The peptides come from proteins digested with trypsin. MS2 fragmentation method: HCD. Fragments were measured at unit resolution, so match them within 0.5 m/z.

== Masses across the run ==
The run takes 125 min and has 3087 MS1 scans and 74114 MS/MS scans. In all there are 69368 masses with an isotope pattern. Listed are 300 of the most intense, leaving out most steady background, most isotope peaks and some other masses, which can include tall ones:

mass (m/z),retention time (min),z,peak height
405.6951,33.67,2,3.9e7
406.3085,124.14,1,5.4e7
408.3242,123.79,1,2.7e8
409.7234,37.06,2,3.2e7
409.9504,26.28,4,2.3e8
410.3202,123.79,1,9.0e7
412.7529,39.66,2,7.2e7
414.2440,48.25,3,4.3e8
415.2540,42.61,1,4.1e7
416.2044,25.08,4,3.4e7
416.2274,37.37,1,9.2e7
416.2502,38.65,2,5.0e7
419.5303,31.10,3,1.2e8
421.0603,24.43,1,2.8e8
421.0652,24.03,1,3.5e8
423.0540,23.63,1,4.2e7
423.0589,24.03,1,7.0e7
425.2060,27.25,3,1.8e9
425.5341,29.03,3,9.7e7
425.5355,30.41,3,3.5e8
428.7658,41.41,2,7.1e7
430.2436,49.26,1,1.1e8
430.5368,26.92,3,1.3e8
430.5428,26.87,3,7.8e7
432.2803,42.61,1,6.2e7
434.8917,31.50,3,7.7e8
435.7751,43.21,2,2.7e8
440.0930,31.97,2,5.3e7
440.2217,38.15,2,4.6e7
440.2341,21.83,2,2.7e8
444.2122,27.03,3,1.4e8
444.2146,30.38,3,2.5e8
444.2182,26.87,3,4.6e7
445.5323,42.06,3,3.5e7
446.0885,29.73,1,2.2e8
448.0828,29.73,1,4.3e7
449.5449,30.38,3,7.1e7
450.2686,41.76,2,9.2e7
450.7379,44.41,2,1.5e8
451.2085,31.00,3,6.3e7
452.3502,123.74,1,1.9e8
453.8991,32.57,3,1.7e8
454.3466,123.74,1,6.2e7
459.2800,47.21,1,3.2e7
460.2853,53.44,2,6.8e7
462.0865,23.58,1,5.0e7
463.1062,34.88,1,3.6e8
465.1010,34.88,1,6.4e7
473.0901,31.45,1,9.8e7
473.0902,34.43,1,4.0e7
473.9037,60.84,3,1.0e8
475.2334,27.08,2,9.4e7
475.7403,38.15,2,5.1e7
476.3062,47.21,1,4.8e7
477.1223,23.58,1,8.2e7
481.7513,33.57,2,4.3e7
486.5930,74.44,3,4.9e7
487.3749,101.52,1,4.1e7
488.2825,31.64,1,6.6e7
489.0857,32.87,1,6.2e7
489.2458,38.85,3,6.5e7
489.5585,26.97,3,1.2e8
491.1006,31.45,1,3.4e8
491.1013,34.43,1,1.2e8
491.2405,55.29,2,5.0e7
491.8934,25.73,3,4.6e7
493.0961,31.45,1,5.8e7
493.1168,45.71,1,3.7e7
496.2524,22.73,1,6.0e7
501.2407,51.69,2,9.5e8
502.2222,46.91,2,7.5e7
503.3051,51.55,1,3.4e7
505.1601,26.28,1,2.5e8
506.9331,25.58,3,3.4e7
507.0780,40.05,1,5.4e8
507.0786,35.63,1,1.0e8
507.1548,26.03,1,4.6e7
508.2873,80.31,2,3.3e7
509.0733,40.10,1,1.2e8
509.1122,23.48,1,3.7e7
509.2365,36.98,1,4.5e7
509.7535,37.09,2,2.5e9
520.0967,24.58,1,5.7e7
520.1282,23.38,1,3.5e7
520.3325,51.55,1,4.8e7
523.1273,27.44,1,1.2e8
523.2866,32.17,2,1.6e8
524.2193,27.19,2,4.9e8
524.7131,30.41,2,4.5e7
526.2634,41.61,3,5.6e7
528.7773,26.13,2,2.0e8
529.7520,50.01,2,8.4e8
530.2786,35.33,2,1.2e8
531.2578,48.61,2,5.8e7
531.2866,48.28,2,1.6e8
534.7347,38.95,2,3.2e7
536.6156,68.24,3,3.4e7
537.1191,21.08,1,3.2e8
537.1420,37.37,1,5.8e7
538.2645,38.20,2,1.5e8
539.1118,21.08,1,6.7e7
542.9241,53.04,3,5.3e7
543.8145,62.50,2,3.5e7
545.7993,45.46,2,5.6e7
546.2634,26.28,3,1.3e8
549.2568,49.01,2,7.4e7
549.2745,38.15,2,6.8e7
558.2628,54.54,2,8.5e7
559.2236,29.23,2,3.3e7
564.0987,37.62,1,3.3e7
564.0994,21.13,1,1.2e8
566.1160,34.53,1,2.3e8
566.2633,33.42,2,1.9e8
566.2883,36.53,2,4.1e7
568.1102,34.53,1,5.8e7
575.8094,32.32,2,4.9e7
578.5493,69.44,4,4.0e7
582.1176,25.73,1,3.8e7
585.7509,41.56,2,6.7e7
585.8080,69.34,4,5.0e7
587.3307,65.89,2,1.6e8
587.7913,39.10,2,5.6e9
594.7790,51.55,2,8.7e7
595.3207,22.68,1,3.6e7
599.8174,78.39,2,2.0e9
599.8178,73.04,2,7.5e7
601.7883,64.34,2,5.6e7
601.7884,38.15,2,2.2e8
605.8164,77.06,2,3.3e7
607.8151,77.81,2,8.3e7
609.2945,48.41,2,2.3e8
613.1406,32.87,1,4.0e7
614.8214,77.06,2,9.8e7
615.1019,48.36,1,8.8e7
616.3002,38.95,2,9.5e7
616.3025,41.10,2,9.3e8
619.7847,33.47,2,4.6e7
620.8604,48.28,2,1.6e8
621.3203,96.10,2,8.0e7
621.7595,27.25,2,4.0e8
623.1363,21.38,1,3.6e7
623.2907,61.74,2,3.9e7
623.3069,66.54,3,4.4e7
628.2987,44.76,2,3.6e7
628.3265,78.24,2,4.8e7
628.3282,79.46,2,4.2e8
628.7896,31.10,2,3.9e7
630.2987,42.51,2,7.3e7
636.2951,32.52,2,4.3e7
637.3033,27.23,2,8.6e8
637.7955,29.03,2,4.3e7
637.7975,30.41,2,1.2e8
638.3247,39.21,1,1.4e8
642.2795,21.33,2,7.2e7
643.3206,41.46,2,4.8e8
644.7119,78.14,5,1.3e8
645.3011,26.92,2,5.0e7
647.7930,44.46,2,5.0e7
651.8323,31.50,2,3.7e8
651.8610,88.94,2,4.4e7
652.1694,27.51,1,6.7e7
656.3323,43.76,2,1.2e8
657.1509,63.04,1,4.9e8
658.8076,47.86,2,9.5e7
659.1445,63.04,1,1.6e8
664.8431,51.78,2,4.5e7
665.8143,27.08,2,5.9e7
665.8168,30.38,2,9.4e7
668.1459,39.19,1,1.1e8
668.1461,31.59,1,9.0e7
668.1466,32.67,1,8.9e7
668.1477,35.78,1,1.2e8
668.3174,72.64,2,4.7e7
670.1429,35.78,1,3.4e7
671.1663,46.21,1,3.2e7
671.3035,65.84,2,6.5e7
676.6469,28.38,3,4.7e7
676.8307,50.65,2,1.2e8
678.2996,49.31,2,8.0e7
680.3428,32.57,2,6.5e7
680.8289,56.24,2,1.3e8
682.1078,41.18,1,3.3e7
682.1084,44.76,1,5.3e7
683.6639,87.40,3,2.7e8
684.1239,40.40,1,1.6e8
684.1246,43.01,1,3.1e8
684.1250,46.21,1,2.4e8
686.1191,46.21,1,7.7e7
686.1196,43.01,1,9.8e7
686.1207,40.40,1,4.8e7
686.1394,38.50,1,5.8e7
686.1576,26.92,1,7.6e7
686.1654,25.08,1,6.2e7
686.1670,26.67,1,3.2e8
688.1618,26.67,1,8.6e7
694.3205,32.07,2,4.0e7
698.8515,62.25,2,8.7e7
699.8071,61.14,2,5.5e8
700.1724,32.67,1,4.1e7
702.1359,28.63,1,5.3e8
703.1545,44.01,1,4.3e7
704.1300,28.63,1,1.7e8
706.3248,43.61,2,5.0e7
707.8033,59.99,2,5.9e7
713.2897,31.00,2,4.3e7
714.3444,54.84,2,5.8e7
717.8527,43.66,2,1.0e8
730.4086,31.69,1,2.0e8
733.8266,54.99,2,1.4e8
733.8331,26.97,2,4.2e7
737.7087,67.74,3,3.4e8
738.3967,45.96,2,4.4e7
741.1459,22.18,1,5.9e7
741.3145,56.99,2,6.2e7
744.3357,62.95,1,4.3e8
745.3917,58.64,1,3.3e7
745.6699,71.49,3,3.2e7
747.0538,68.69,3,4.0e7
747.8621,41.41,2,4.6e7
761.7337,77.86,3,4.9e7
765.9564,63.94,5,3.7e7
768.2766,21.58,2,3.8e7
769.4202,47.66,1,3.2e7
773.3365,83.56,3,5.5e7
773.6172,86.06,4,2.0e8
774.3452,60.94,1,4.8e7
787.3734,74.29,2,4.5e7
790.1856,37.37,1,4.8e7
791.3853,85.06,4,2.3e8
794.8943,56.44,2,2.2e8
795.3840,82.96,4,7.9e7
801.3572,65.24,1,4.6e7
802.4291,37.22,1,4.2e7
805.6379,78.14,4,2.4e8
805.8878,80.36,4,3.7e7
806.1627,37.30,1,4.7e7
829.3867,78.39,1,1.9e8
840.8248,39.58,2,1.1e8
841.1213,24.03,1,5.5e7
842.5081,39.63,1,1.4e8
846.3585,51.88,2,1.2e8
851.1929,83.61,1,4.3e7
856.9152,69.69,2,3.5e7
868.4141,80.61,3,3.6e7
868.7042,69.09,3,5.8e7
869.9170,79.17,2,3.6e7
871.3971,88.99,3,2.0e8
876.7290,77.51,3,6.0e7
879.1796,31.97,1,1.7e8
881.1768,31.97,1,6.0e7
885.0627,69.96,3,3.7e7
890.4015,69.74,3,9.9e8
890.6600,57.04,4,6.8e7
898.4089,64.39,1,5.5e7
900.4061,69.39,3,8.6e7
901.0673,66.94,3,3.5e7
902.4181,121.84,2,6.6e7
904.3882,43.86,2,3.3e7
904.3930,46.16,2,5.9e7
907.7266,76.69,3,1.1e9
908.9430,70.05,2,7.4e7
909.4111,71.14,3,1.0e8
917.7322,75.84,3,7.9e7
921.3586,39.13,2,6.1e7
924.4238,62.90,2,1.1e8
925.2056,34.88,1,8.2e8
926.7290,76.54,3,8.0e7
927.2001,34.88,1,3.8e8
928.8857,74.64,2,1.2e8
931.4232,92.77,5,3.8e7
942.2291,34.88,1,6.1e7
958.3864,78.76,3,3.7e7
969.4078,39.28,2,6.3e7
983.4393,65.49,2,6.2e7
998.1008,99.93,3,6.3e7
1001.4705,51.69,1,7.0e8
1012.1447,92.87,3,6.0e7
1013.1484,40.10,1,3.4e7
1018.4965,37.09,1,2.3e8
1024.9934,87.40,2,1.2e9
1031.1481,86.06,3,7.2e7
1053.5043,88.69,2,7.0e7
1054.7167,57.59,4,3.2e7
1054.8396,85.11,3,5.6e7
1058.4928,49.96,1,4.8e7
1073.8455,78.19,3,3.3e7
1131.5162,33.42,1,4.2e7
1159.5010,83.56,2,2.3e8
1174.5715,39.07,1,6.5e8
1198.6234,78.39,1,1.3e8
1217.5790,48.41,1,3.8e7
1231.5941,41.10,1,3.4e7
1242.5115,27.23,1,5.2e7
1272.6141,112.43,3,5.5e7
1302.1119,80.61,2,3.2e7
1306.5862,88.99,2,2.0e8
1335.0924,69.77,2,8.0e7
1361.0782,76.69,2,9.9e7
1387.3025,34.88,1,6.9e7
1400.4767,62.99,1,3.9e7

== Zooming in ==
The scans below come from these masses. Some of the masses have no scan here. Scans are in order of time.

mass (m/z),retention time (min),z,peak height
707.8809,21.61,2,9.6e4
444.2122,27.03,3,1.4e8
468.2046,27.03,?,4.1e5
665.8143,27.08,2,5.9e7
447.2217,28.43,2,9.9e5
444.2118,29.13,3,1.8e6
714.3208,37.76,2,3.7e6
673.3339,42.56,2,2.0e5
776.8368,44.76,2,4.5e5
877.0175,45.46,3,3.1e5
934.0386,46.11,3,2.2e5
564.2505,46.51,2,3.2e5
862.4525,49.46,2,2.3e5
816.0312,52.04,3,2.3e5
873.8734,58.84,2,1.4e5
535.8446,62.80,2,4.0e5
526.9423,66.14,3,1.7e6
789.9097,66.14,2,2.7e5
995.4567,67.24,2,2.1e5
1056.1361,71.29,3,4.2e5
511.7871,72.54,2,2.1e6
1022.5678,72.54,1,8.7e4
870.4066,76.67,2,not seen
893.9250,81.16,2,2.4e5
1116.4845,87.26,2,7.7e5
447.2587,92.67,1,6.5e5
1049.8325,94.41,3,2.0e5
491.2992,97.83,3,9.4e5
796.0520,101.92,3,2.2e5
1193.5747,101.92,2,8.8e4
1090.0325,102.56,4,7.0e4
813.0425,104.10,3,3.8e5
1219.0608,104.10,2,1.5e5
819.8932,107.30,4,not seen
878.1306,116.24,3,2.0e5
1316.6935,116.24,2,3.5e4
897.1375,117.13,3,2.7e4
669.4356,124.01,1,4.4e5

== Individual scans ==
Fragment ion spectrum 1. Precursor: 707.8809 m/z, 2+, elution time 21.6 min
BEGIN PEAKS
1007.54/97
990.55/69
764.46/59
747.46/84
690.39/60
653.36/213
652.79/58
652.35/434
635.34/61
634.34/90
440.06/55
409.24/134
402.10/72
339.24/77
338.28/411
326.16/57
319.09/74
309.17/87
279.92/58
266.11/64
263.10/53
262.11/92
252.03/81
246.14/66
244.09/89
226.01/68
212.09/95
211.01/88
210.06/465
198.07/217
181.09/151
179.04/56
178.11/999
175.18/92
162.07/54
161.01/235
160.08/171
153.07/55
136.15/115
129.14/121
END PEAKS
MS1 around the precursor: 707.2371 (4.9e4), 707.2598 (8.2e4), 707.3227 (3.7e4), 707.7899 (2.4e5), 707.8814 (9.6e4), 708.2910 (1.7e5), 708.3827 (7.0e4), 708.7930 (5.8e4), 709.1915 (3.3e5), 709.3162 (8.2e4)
Proposed peptide: none found

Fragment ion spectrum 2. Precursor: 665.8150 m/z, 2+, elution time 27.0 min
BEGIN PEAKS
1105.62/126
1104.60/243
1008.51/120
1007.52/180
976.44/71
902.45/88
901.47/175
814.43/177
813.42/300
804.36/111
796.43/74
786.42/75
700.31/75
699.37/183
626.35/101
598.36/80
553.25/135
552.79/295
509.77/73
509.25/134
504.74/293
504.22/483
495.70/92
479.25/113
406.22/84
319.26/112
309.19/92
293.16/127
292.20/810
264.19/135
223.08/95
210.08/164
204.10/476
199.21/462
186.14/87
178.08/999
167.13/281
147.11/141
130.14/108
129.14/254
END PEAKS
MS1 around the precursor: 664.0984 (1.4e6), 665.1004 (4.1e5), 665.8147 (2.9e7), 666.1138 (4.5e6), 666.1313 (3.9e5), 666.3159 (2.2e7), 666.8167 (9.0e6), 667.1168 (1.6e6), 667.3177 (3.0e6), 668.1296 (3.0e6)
Proposed peptide: LIPH[+57.0215]NGYC[+57.0215]DGK 90%
What each peak is:
y1-H2O 129.14
y1 147.11
y2-H2O 186.14
a2 199.21
y2 204.10
y3 319.26
y4 479.25
y8²⁺ 504.22
y9²⁺ 552.79
y6 699.37
y6 isotope 700.31
y7-NH3 796.43
y7 813.42
y7 isotope 814.43
y8 1007.52
y8 isotope 1008.51
y9 1104.60
y9 isotope 1105.62

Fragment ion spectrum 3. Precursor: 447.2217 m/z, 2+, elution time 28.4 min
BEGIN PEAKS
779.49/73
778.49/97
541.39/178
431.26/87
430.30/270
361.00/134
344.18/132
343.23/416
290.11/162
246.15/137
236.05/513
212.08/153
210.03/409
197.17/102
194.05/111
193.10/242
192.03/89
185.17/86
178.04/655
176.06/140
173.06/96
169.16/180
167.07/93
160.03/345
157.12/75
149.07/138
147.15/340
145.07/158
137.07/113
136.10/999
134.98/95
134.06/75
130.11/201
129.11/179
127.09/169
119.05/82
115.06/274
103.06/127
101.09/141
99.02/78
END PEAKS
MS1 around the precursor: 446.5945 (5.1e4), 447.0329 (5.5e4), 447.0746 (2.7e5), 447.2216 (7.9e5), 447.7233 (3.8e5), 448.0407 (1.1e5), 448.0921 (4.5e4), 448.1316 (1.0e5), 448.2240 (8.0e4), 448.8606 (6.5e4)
Proposed peptide: N[+0.9840]GYQSPVK 99%
What each peak is:
y1-H2O 129.11
y1-NH3 130.11
Imm-Y 136.10
a2 145.07
y1 147.15
b2 173.06
y2 246.15
y3 343.23
y4 430.30
y4 isotope 431.26
y5-NH3 541.39
y7 778.49

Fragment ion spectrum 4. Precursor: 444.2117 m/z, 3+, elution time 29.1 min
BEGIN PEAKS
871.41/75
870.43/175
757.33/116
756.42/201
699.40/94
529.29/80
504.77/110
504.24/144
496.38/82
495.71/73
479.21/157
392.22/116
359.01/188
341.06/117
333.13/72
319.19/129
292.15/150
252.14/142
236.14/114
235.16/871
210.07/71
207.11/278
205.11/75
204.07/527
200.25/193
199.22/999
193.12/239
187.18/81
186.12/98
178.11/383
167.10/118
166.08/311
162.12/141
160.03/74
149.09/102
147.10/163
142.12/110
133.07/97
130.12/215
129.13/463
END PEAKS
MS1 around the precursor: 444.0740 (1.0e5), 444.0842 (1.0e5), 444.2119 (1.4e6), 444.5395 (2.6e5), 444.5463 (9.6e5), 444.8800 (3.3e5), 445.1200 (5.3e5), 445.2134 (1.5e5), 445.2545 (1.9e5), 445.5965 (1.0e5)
Proposed peptide: no reliable match

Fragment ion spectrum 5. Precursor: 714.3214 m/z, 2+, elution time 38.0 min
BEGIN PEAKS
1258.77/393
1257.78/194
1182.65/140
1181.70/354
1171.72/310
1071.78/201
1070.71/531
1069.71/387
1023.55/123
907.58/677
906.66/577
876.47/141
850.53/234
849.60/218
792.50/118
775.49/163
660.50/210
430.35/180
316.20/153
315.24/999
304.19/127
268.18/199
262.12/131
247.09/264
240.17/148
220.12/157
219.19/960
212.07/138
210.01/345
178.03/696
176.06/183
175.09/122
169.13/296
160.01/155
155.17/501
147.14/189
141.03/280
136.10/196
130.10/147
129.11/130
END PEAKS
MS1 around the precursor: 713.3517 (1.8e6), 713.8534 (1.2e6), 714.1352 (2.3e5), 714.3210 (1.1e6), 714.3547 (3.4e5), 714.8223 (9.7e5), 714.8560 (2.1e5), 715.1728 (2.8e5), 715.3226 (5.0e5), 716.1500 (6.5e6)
Proposed peptide: M[+15.9949]VGTFTDTEDPAK 99%
What each peak is:
y1-H2O 129.11
y1-NH3 130.10
y1 147.14
a2 219.19
b2 247.09
b3 304.19
y3 315.24
y4 430.35
y6 660.50
y7 775.49
y8 876.47
y9 1023.55
y11 1181.70
y11 isotope 1182.65

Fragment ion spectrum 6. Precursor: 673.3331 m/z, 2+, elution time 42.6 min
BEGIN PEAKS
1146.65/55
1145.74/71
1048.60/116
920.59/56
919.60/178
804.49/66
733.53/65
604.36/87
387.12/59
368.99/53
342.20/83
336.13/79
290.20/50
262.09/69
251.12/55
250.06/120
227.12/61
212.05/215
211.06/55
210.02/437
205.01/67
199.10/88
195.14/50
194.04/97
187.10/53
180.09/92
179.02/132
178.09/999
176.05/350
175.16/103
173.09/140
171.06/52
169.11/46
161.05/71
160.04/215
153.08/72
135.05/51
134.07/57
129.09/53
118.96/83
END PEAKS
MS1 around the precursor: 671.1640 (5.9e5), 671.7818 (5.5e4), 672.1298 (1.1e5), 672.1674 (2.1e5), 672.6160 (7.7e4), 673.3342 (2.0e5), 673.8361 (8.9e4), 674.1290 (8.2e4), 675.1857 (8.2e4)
Proposed peptide: SLPEDAETVTAGR 90%
What each peak is:
a2 173.09
y1 175.16
y6 604.36
y7 733.53
y8 804.49
y9 919.60
y9 isotope 920.59
y10 1048.60
y11 1145.74
y11 isotope 1146.65

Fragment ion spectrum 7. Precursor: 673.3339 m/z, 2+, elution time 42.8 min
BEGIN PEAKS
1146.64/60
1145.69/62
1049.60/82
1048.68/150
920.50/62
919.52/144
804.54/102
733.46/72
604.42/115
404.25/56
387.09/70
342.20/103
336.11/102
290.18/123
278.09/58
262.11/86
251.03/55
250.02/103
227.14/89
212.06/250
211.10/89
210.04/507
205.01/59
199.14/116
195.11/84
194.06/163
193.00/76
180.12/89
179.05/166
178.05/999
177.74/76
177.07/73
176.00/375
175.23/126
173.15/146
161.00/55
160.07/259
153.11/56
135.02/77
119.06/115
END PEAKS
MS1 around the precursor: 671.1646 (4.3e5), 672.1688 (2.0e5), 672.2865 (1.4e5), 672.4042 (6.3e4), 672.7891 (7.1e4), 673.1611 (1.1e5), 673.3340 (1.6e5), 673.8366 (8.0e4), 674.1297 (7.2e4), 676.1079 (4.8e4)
Same precursor as scan 6 and at about the same time. Recurring here: that scan's y1, y6, y7, y8, y9, y10 and y11.
Proposed peptide: SLPEDAETVTAGR 90%
What each peak is:
a2 173.15
y1 175.23
y4 404.25
y6 604.42
y7 733.46
y8 804.54
y9 919.52
y9 isotope 920.50
y10 1048.68
y10 isotope 1049.60
y11 1145.69

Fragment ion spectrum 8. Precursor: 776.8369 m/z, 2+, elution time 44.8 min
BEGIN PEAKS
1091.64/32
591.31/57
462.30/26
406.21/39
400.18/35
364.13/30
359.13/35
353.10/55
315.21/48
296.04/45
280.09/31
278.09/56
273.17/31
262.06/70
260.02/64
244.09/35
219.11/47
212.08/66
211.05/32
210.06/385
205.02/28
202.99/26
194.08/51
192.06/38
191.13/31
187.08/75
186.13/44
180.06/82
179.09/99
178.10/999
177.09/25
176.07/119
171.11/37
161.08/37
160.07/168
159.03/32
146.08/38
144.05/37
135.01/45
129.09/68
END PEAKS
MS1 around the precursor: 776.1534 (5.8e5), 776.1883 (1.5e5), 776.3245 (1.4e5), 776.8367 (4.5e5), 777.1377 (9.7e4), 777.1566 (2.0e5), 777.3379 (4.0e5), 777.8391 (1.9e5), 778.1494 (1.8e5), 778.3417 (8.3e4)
Proposed peptide: ADQFANEWGQSGKD 90%
What each peak is:
b2 187.08
y2-H2O 244.09
y2 262.06
b3 315.21
y4 406.21
b4 462.30
y6 591.31

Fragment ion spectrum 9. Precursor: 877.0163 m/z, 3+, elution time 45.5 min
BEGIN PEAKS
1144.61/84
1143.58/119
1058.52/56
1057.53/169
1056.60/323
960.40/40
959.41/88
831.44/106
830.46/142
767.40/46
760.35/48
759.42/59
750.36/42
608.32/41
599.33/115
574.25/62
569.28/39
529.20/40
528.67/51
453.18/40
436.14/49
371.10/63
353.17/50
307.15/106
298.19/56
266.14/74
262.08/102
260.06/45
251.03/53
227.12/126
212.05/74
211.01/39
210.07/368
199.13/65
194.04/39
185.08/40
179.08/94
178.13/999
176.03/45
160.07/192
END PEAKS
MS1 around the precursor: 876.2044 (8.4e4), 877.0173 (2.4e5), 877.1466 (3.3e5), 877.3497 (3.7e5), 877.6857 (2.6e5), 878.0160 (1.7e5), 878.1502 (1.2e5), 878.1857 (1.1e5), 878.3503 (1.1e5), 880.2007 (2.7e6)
Proposed peptide: PEPPASSEM[+15.9949]DDNSLSPEAC[+57.0215]YEC[+57.0215]K 60%; else PEP[+15.9949]PASSEMDDNSLSPEAC[+57.0215]YEC[+57.0215]K 15%; else PEPP[+15.9949]ASSEMDDNSLSPEAC[+57.0215]YEC[+57.0215]K 15%
The peaks do not settle the modification site.
What each peak is for the first candidate:
a2 199.13
b2 227.12
y2 307.15
y3 436.14
y4 599.33
y5 759.42
y6 830.46
y7 959.41
y7 isotope 960.40
y8 1056.60
y9 1143.58
y9 isotope 1144.61

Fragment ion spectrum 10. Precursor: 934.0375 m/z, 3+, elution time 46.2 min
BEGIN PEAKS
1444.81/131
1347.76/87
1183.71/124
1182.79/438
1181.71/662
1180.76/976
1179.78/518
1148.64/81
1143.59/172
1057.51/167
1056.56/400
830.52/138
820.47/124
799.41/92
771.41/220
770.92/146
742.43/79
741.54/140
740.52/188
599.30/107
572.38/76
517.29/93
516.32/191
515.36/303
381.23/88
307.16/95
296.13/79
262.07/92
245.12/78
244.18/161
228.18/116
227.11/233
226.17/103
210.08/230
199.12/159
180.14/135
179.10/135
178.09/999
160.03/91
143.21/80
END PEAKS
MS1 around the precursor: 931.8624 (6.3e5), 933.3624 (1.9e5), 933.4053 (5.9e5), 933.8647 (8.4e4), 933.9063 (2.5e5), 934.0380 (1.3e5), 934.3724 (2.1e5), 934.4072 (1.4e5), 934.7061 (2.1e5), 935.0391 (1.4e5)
Proposed peptide: GNPEPPASSEM[+15.9949]DDNSLSPEAC[+57.0215]YEC[+57.0215]K 60%; else other 40%
What each peak is:
y2 307.16
b4-NH3 381.23
y9²⁺ 572.38
y4 599.30
b9-NH3 or b16-H2O²⁺ 820.47
y6 830.52
y8 1056.56
y8 isotope 1057.51
y9 1143.59

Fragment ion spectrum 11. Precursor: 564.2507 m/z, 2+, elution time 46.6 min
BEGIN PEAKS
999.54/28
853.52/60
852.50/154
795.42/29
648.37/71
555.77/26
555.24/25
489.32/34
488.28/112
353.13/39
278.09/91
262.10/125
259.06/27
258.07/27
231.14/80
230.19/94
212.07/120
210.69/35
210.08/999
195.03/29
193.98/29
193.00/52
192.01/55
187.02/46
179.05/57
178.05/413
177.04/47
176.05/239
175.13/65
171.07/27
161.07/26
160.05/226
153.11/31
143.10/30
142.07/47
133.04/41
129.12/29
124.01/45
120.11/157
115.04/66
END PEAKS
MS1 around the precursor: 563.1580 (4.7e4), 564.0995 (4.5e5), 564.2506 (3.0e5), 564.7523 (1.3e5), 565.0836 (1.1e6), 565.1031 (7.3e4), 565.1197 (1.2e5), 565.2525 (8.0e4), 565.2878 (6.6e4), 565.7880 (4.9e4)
Proposed peptide: QFGFC[+57.0215]PSER 90%
What each peak is:
Imm-F 120.11
y1 175.13
b2-H2O 258.07
b2-NH3 259.06
y4 488.28
y4 isotope 489.32
y5 648.37
y6 795.42
y7 852.50
y7 isotope 853.52
y8 999.54

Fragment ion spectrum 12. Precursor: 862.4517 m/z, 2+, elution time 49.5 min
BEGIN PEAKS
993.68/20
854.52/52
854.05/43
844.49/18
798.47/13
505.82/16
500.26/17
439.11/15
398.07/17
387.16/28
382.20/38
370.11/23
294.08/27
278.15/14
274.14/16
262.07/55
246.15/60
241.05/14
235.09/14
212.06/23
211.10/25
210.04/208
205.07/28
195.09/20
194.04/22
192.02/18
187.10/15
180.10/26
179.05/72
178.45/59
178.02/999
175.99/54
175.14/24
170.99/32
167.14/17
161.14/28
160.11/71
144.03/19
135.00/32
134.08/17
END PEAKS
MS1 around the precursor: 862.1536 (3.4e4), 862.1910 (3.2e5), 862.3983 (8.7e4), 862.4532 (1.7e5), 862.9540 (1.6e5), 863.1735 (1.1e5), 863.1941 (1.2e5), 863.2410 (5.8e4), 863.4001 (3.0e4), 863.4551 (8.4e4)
Proposed peptide: RVGGLEEEPESVGPLR 55%; else other 45%
What each peak is:
y1 175.14
b4 370.11
y8 854.52

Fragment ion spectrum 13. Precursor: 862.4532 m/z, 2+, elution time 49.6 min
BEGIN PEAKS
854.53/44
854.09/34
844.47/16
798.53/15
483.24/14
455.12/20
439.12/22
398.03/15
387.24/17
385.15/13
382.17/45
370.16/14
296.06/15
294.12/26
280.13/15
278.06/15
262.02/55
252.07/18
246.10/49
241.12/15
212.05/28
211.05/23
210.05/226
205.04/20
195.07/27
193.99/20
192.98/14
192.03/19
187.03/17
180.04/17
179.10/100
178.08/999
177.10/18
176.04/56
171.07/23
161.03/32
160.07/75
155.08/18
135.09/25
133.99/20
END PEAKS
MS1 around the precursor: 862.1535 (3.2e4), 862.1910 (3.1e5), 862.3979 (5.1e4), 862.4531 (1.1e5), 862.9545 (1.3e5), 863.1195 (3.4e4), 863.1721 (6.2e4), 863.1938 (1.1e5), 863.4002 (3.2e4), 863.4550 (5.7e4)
Proposed peptide: RVGGLEEEPESVGPLR 65%; else other 35%
What each peak is:
y8 854.53

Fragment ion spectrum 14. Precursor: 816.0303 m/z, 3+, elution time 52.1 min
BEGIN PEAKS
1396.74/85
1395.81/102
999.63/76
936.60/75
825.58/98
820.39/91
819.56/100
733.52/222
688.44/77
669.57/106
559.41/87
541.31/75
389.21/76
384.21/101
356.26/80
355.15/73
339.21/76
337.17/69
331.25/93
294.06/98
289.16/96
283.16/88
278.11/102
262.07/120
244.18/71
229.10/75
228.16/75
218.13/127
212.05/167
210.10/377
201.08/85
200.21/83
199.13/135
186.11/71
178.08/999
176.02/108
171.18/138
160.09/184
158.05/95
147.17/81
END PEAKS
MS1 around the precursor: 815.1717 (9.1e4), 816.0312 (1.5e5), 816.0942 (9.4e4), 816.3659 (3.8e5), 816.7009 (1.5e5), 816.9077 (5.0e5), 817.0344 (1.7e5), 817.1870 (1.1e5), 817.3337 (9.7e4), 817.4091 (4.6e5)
Proposed peptide: TPNAVDGC[+57.0215]HVSC[+57.0215]SELMENNIAK 90%
What each peak is:
y1 147.17
a2 171.18
b2 199.13
y2-NH3 201.08
y2 218.13
y3 331.25
a4 356.26
b4 384.21
y5-H2O 541.31
y5 559.41
y6 688.44
y7 819.56

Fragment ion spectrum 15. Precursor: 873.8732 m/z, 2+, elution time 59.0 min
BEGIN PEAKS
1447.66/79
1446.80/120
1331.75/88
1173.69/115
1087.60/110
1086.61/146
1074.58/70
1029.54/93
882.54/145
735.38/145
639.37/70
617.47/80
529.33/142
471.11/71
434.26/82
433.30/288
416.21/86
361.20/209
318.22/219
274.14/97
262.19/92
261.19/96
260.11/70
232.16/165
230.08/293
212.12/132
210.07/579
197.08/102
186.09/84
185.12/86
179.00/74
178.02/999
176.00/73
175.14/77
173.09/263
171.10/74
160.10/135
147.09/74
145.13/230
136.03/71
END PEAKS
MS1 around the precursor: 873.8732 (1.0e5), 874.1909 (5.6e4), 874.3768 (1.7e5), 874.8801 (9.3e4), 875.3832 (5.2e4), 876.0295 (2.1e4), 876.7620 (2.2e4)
Proposed peptide: TAGAN[+0.9840]GTSGFFC[+57.0215]VDEGR 90%
What each peak is:
a2 145.13
b2 173.09
y1 175.14
b3-H2O 212.12
b3 230.08
y2 232.16
y3 361.20
b5 416.21
y6 735.38
y7 882.54
y8 1029.54
y9 1086.61
y9 isotope 1087.60
y10 1173.69
y12 1331.75
y13 1446.80
y13 isotope 1447.66

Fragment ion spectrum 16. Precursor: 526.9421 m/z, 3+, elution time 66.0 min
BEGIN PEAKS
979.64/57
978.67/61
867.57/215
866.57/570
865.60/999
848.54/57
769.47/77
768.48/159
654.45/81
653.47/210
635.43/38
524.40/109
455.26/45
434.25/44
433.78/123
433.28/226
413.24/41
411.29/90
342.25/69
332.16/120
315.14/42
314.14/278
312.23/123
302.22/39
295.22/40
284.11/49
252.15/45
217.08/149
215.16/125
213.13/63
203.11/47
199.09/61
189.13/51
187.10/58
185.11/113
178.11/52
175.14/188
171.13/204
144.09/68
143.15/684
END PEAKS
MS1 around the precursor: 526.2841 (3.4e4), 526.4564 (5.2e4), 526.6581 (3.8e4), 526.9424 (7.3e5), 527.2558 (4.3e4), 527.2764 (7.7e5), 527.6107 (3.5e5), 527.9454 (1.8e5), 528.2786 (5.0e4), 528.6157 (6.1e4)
Proposed peptide: GLVDSELPDELVHR 99%
What each peak is:
a2 143.15
b2 171.13
y1 175.14
b3-H2O 252.15
y2-NH3 295.22
y2 312.23
y3 411.29
y7²⁺ 433.28
y4 524.40
y5-H2O 635.43
y5 653.47
y5 isotope 654.45
y6 768.48
y6 isotope 769.47
y7-NH3 848.54
y7 865.60
y7 isotope 866.57
y8 978.67

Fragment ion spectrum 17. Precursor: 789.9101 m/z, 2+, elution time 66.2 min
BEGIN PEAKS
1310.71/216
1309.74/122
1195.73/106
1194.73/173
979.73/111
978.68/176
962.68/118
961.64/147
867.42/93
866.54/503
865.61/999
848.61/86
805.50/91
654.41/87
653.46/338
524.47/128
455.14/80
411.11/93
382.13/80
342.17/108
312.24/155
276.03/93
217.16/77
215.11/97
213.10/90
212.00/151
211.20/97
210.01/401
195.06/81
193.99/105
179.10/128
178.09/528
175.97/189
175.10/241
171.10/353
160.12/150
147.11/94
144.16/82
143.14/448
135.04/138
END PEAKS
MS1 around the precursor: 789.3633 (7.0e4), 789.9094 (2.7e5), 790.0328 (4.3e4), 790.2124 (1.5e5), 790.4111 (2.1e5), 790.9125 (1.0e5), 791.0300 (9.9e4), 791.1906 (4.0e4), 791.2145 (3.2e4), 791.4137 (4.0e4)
Same neutral mass as scan 16, at another charge and at about the same time. The peaks in common include scan 16's b2, y1, y2, y4, y5, y7 and y8.
Proposed peptide: GLVDSELPDELVHR 99%
What each peak is:
a2 143.14
b2 171.10
y1 175.10
y2 312.24
y4 524.47
y5 653.46
y5 isotope 654.41
y7-NH3 848.61
y7 865.61
y7 isotope 866.54
y8-NH3 961.64
y8 978.68
y8 isotope 979.73
y10 1194.73
y10 isotope 1195.73
y11 1309.74

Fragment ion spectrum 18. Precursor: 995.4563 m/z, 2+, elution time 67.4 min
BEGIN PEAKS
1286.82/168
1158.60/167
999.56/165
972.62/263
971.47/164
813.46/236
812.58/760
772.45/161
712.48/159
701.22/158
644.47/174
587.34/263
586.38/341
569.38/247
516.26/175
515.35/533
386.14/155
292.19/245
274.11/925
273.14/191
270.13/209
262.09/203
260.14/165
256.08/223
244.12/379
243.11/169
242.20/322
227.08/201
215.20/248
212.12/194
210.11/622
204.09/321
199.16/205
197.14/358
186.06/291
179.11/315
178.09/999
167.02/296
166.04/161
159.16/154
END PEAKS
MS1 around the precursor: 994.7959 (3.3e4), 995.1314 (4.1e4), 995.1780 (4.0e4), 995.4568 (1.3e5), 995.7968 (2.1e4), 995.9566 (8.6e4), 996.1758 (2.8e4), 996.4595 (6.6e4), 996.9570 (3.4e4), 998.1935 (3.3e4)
Proposed peptide: LESSDGDGAWC[+57.0215]PAGPVFPK 99%
What each peak is:
Imm-W 159.16
a2 215.20
y2-NH3 227.08
y2 244.12
y5-H2O 569.38
y6 644.47
y8 812.58
y8 isotope 813.46
y9 972.62
y10 1158.60
y12 1286.82

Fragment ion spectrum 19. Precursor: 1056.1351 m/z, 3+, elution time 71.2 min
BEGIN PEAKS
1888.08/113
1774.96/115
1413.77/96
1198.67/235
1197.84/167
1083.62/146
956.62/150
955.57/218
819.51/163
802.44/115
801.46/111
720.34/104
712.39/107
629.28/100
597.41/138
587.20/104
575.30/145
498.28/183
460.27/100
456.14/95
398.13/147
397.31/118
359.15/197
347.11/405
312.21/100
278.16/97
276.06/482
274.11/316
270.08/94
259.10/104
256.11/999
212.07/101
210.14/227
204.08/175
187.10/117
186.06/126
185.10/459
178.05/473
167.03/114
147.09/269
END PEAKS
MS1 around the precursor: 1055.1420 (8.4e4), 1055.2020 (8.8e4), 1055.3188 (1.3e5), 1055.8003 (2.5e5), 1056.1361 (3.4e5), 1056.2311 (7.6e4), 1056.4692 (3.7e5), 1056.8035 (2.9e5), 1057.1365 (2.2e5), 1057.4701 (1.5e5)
Proposed peptide: DC[+57.0215]ALDEDTC[+57.0215]VVIMTETNN[+0.9840]KGSVDVTSYK selected as M+1 55%; else DC[+57.0215]ALDEDTC[+57.0215]VVIMTETN[+0.9840]NKGSVDVTSYK selected as M+1 35%
What each peak is for the first candidate:
y1 147.09
b2-NH3 259.10
b2 276.06
b3 347.11
y3 397.31
b4 460.27
y4 498.28
b5 575.30
y5 597.41
y6 712.39
y9 955.57
y9 isotope 956.62
y10 1083.62
y11 1198.67
y13 1413.77
y16 1774.96
y17 1888.08

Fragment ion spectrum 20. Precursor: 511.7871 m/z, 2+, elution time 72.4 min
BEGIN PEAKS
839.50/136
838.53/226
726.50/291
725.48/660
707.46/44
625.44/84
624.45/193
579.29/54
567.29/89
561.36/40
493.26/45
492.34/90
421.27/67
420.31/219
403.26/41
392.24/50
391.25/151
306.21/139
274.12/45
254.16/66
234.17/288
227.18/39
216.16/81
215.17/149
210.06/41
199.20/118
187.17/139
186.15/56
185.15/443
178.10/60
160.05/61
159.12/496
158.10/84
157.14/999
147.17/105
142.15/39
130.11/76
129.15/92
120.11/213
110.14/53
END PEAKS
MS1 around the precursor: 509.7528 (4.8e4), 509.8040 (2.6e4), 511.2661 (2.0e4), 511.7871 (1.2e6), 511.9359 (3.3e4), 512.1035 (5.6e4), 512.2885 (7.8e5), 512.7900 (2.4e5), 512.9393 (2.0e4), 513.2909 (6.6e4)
Proposed peptide: ALITGFWSK 99%
What each peak is:
Imm-F 120.11
y1-H2O 129.15
y1 147.17
a2 157.14
Imm-W 159.12
b2 185.15
y2 234.17
y3-NH3 403.26
y3 420.31
y3 isotope 421.27
y4 567.29
y5 624.45
y5 isotope 625.44
y6-H2O 707.46
y6 725.48
y6 isotope 726.50
y7 838.53
y7 isotope 839.50

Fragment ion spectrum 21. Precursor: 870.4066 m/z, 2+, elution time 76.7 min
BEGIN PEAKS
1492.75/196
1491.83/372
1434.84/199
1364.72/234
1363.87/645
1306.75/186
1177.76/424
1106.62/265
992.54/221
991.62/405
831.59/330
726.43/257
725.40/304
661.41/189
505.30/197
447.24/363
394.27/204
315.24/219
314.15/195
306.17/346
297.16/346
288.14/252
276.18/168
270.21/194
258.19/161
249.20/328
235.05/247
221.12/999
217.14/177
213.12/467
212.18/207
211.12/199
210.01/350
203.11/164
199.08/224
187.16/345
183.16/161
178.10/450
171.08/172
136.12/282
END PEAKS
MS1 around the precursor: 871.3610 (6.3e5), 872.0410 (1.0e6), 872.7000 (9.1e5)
Proposed peptide: TFGAGEADC[+57.0215]GLRPLFE 99%
What each peak is:
a2 221.12
b2 249.20
b3-H2O 288.14
b3 306.17
y4 505.30
y5 661.41
y7 831.59
y8 991.62
y8 isotope 992.54
y9 1106.62
y10 1177.76
y11 1306.75
y12 1363.87
y12 isotope 1364.72
y13 1434.84
y14 1491.83
y14 isotope 1492.75

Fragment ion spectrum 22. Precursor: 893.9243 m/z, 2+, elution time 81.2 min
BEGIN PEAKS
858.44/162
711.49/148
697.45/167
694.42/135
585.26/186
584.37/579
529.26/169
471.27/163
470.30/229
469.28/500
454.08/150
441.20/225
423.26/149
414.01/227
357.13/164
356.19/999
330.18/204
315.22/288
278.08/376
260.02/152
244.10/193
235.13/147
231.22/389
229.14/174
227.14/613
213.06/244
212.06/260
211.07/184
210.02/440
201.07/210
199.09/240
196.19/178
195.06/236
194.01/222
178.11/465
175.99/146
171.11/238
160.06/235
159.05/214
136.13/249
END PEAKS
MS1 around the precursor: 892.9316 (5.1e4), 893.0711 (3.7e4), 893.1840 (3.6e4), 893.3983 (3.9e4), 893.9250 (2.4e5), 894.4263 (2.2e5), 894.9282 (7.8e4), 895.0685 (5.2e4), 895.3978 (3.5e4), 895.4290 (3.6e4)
Proposed peptide: GNEDIM[+15.9949]VTVIPEEIDP 55%; else GNEDIMVTVIP[+15.9949]EEIDP 5%; else other 40%
The peaks do not settle the modification site.
What each peak is for the first candidate:
y2 231.22
b5 529.26
b8-H2O 858.44

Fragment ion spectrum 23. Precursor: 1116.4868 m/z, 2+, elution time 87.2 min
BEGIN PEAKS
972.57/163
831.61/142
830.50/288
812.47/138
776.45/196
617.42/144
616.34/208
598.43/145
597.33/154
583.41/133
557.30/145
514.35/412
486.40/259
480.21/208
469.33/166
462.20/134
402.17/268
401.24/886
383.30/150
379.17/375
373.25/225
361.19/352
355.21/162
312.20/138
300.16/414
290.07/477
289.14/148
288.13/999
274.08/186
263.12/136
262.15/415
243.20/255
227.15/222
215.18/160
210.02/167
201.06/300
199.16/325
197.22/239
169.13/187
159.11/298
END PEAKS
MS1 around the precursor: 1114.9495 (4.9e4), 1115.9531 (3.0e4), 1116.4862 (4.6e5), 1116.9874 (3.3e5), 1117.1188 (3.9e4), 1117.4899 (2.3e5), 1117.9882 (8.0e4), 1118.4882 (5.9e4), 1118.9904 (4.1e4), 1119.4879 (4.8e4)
Proposed peptide: TGELIFDPVSASDTGDFTC[+57.0215]EA 90%
What each peak is:
b2 159.11
b3 288.13
y3-H2O 361.19
a4 373.25
y3 379.17
b4-H2O 383.30
b4 401.24
b4 isotope 402.17
y4-H2O 462.20
y4 480.21
a5 486.40
b5 514.35
b7 776.45
b9 972.57

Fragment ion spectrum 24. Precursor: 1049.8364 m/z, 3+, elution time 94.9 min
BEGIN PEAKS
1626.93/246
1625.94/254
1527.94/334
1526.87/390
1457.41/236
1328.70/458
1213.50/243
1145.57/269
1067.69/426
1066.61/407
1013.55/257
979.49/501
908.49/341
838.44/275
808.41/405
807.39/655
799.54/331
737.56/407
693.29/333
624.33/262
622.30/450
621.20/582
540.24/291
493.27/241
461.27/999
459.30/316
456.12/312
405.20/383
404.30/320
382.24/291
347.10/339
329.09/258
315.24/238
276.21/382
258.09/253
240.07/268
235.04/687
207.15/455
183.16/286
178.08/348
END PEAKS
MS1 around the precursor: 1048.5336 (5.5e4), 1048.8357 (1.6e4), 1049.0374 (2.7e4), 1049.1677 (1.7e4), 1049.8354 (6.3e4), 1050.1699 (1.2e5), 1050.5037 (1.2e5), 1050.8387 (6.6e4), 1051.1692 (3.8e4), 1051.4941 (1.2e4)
Proposed peptide: YAFQEALNSAGEKLVVVDFSATWC[+57.0215]GPC[+57.0215]K 90%
What each peak is:
a2 207.15
b2 235.04
b3 382.24
y3 404.30
y4 461.27
b4-NH3 493.27
y5 621.20
y6 807.39
y6 isotope 808.41
y7 908.49
y8 979.49
y9 1066.61
y10 1213.50
y11 1328.70
y26²⁺ 1457.41
y13 1526.87
y13 isotope 1527.94
y14 1625.94
y14 isotope 1626.93

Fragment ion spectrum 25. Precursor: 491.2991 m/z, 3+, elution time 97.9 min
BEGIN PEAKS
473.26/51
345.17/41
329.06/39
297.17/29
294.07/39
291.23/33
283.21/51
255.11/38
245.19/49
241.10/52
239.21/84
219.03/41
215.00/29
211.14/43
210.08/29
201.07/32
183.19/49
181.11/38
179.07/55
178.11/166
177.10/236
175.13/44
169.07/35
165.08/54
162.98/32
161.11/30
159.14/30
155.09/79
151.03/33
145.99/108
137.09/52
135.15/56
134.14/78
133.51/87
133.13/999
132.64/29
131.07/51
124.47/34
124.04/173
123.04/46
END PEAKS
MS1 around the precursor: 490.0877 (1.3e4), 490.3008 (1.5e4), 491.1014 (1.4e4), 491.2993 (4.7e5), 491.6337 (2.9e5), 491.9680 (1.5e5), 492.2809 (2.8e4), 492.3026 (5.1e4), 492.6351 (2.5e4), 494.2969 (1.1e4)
Proposed peptide: unknown

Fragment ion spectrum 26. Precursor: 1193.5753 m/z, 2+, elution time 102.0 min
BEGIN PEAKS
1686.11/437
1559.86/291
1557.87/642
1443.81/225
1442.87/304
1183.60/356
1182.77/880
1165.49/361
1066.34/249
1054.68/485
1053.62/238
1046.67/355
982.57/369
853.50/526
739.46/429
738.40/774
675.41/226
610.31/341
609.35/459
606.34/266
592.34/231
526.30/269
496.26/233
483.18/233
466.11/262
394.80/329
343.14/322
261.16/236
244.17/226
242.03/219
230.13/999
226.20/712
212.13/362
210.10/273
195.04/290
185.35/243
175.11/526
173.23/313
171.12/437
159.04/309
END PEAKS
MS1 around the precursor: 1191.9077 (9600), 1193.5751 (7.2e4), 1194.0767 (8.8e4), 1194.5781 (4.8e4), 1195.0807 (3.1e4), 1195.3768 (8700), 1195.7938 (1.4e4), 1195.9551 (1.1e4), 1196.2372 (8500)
Proposed peptide: TQIGTSIQDFIEAEDELSSFR 99%
What each peak is:
y1 175.11
b2-H2O 212.13
b2 230.13
b3 343.14
b5-H2O 483.18
y4 496.26
y5 609.35
y6 738.40
y6 isotope 739.46
y7 853.50
y8 982.57
y9 1053.62
y10 1182.77
y10 isotope 1183.60
y12 1442.87
y12 isotope 1443.81
y13 1557.87
y14 1686.11

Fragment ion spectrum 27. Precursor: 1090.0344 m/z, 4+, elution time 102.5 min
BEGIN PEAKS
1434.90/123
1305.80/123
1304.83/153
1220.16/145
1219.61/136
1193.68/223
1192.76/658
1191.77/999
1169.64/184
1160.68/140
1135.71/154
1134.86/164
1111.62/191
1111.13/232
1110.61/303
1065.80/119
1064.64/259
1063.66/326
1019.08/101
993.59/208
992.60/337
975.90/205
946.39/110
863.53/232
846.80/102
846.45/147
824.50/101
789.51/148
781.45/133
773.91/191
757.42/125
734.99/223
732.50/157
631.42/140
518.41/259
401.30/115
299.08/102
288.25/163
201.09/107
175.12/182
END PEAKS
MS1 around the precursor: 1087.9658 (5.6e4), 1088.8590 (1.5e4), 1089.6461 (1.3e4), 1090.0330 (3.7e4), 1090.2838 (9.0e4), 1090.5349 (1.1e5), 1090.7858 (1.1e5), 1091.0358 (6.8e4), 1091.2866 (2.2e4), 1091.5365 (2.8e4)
Proposed peptide: NREELDKYWSQQIEESTTVVTSQTAEIGAAEMTLTELR 90%
What each peak is:
y1 175.12
y2 288.25
y4 518.41
y5 631.42
y6 732.50
b6 757.42
b12²⁺ 789.51
b21³⁺ 846.80
y7 863.53
b25³⁺ 975.90
y8 992.60
y8 isotope 993.59
y9 1063.66
y9 isotope 1064.64
y21²⁺ 1111.13
y11 1191.77
y11 isotope 1192.76
y12 1304.83
y12 isotope 1305.80

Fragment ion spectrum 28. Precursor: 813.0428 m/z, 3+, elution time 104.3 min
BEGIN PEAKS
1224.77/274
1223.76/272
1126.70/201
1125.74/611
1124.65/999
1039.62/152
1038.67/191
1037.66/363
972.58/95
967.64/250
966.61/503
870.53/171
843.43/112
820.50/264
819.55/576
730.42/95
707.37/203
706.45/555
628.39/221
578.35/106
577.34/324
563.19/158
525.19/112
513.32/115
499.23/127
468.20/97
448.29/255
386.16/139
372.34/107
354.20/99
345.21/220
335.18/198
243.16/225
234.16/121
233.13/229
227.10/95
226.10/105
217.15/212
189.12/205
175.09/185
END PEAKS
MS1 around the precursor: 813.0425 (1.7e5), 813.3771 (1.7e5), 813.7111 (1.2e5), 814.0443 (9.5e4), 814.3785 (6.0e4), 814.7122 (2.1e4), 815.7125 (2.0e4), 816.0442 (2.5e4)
Proposed peptide: SEQPAGC[+57.0215]LENQVSAFLEEIC[+57.0215]R 99%
What each peak is:
y1 175.09
a2 189.12
b2 217.15
y2 335.18
b3 345.21
y3 448.29
b5 513.32
y4 577.34
y4 isotope 578.35
y5 706.45
y5 isotope 707.37
b7 730.42
y6 819.55
y6 isotope 820.50
b8 843.43
y7 966.61
y7 isotope 967.64
b9 972.58
y8 1037.66
y8 isotope 1038.67
y9 1124.65
y9 isotope 1125.74
y10 1223.76

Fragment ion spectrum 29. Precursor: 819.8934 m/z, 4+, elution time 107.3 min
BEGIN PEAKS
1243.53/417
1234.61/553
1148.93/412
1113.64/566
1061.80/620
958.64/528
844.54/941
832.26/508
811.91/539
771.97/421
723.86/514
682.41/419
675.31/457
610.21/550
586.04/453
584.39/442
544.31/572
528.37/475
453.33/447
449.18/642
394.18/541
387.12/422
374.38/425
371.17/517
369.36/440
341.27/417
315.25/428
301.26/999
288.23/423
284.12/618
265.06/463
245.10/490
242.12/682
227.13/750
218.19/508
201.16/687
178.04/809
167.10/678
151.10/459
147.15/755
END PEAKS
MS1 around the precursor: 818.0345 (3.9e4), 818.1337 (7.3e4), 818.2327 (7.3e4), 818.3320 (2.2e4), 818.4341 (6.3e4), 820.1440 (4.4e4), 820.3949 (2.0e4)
Proposed peptide: no reliable match

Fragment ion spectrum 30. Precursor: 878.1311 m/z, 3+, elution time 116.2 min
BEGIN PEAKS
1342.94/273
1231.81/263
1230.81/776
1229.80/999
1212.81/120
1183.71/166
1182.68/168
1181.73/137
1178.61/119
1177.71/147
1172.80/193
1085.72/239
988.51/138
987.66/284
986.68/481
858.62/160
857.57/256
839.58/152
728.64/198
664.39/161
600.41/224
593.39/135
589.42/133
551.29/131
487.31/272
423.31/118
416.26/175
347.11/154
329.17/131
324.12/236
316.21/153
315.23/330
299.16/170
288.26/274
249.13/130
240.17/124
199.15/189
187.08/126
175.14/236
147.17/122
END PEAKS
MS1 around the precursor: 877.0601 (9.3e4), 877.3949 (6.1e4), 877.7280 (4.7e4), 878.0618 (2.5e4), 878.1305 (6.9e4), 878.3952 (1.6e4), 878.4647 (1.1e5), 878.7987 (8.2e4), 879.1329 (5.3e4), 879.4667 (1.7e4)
Proposed peptide: YC[+57.0215]VQLSQIQGLIGSVEEQLAQLR 99%
What each peak is:
y1 175.14
y2 288.26
b2 324.12
y3 416.26
b3 423.31
y4 487.31
b4 551.29
b10²⁺ 589.42
y5 600.41
b5 664.39
y6 or y13²⁺ 728.64
y7-H2O 839.58
y7 857.57
y7 isotope 858.62
y8 986.68
y8 isotope 987.66
y9 1085.72
y10 1172.80
b10 1177.71
b10 isotope 1178.61
y11 or b22²⁺ 1229.80
y12 1342.94

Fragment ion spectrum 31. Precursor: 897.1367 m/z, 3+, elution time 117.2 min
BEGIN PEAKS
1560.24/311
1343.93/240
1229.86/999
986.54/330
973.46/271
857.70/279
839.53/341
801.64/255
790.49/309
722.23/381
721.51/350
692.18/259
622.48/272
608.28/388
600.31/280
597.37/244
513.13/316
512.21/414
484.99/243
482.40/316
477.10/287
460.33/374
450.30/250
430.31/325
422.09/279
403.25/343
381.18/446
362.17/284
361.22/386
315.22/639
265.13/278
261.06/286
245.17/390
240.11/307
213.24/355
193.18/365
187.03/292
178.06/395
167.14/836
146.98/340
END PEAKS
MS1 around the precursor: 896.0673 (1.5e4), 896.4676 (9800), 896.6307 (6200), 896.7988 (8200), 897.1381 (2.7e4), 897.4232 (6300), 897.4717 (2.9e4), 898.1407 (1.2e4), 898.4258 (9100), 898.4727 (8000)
Proposed peptide: [+57.0215]-YC[+57.0215]VQLSQIQGLIGSVEEQLAQLR 40%; else other 60%
What each peak is:
a1 193.18
b5²⁺ 361.22
b2 381.18
y8-H2O²⁺ 484.99
y5 600.31
b4 608.28
b5 721.51
y7 857.70
y8 986.54
y11 1229.86

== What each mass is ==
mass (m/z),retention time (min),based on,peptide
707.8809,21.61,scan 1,no label
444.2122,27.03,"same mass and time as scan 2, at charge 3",LIPH[+57.0215]NGYC[+57.0215]DGK
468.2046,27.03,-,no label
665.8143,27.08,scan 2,LIPH[+57.0215]NGYC[+57.0215]DGK
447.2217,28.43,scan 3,N[+0.9840]GYQSPVK
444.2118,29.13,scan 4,no label
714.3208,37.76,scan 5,M[+15.9949]VGTFTDTEDPAK
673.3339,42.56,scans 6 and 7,SLPEDAETVTAGR
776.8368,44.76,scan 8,ADQFANEWGQSGKD
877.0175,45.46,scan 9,PEPPASSEM[+15.9949]DDNSLSPEAC[+57.0215]YEC[+57.0215]K (site uncertain)
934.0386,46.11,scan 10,GNPEPPASSEM[+15.9949]DDNSLSPEAC[+57.0215]YEC[+57.0215]K (uncertain)
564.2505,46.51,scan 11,QFGFC[+57.0215]PSER
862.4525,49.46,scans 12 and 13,RVGGLEEEPESVGPLR (uncertain)
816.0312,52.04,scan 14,TPNAVDGC[+57.0215]HVSC[+57.0215]SELMENNIAK
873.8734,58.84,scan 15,TAGAN[+0.9840]GTSGFFC[+57.0215]VDEGR
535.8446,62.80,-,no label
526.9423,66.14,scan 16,GLVDSELPDELVHR
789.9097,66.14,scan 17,GLVDSELPDELVHR
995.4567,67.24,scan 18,LESSDGDGAWC[+57.0215]PAGPVFPK
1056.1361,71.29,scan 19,DC[+57.0215]ALDEDTC[+57.0215]VVIMTETNN[+0.9840]KGSVDVTSYK selected as M+1 (uncertain)
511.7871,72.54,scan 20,ALITGFWSK
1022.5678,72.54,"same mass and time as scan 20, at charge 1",ALITGFWSK
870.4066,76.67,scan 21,TFGAGEADC[+57.0215]GLRPLFE
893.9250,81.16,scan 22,GNEDIM[+15.9949]VTVIPEEIDP (uncertain)
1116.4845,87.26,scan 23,TGELIFDPVSASDTGDFTC[+57.0215]EA
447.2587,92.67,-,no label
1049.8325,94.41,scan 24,YAFQEALNSAGEKLVVVDFSATWC[+57.0215]GPC[+57.0215]K
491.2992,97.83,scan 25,no label
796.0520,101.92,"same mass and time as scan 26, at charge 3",TQIGTSIQDFIEAEDELSSFR
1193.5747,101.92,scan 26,TQIGTSIQDFIEAEDELSSFR
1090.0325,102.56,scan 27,NREELDKYWSQQIEESTTVVTSQTAEIGAAEMTLTELR
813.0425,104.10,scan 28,SEQPAGC[+57.0215]LENQVSAFLEEIC[+57.0215]R
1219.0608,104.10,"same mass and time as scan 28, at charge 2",SEQPAGC[+57.0215]LENQVSAFLEEIC[+57.0215]R
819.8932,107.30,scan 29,no label
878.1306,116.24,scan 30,YC[+57.0215]VQLSQIQGLIGSVEEQLAQLR
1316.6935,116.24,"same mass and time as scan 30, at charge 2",YC[+57.0215]VQLSQIQGLIGSVEEQLAQLR
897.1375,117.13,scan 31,[+57.0215]-YC[+57.0215]VQLSQIQGLIGSVEEQLAQLR (only a guess)
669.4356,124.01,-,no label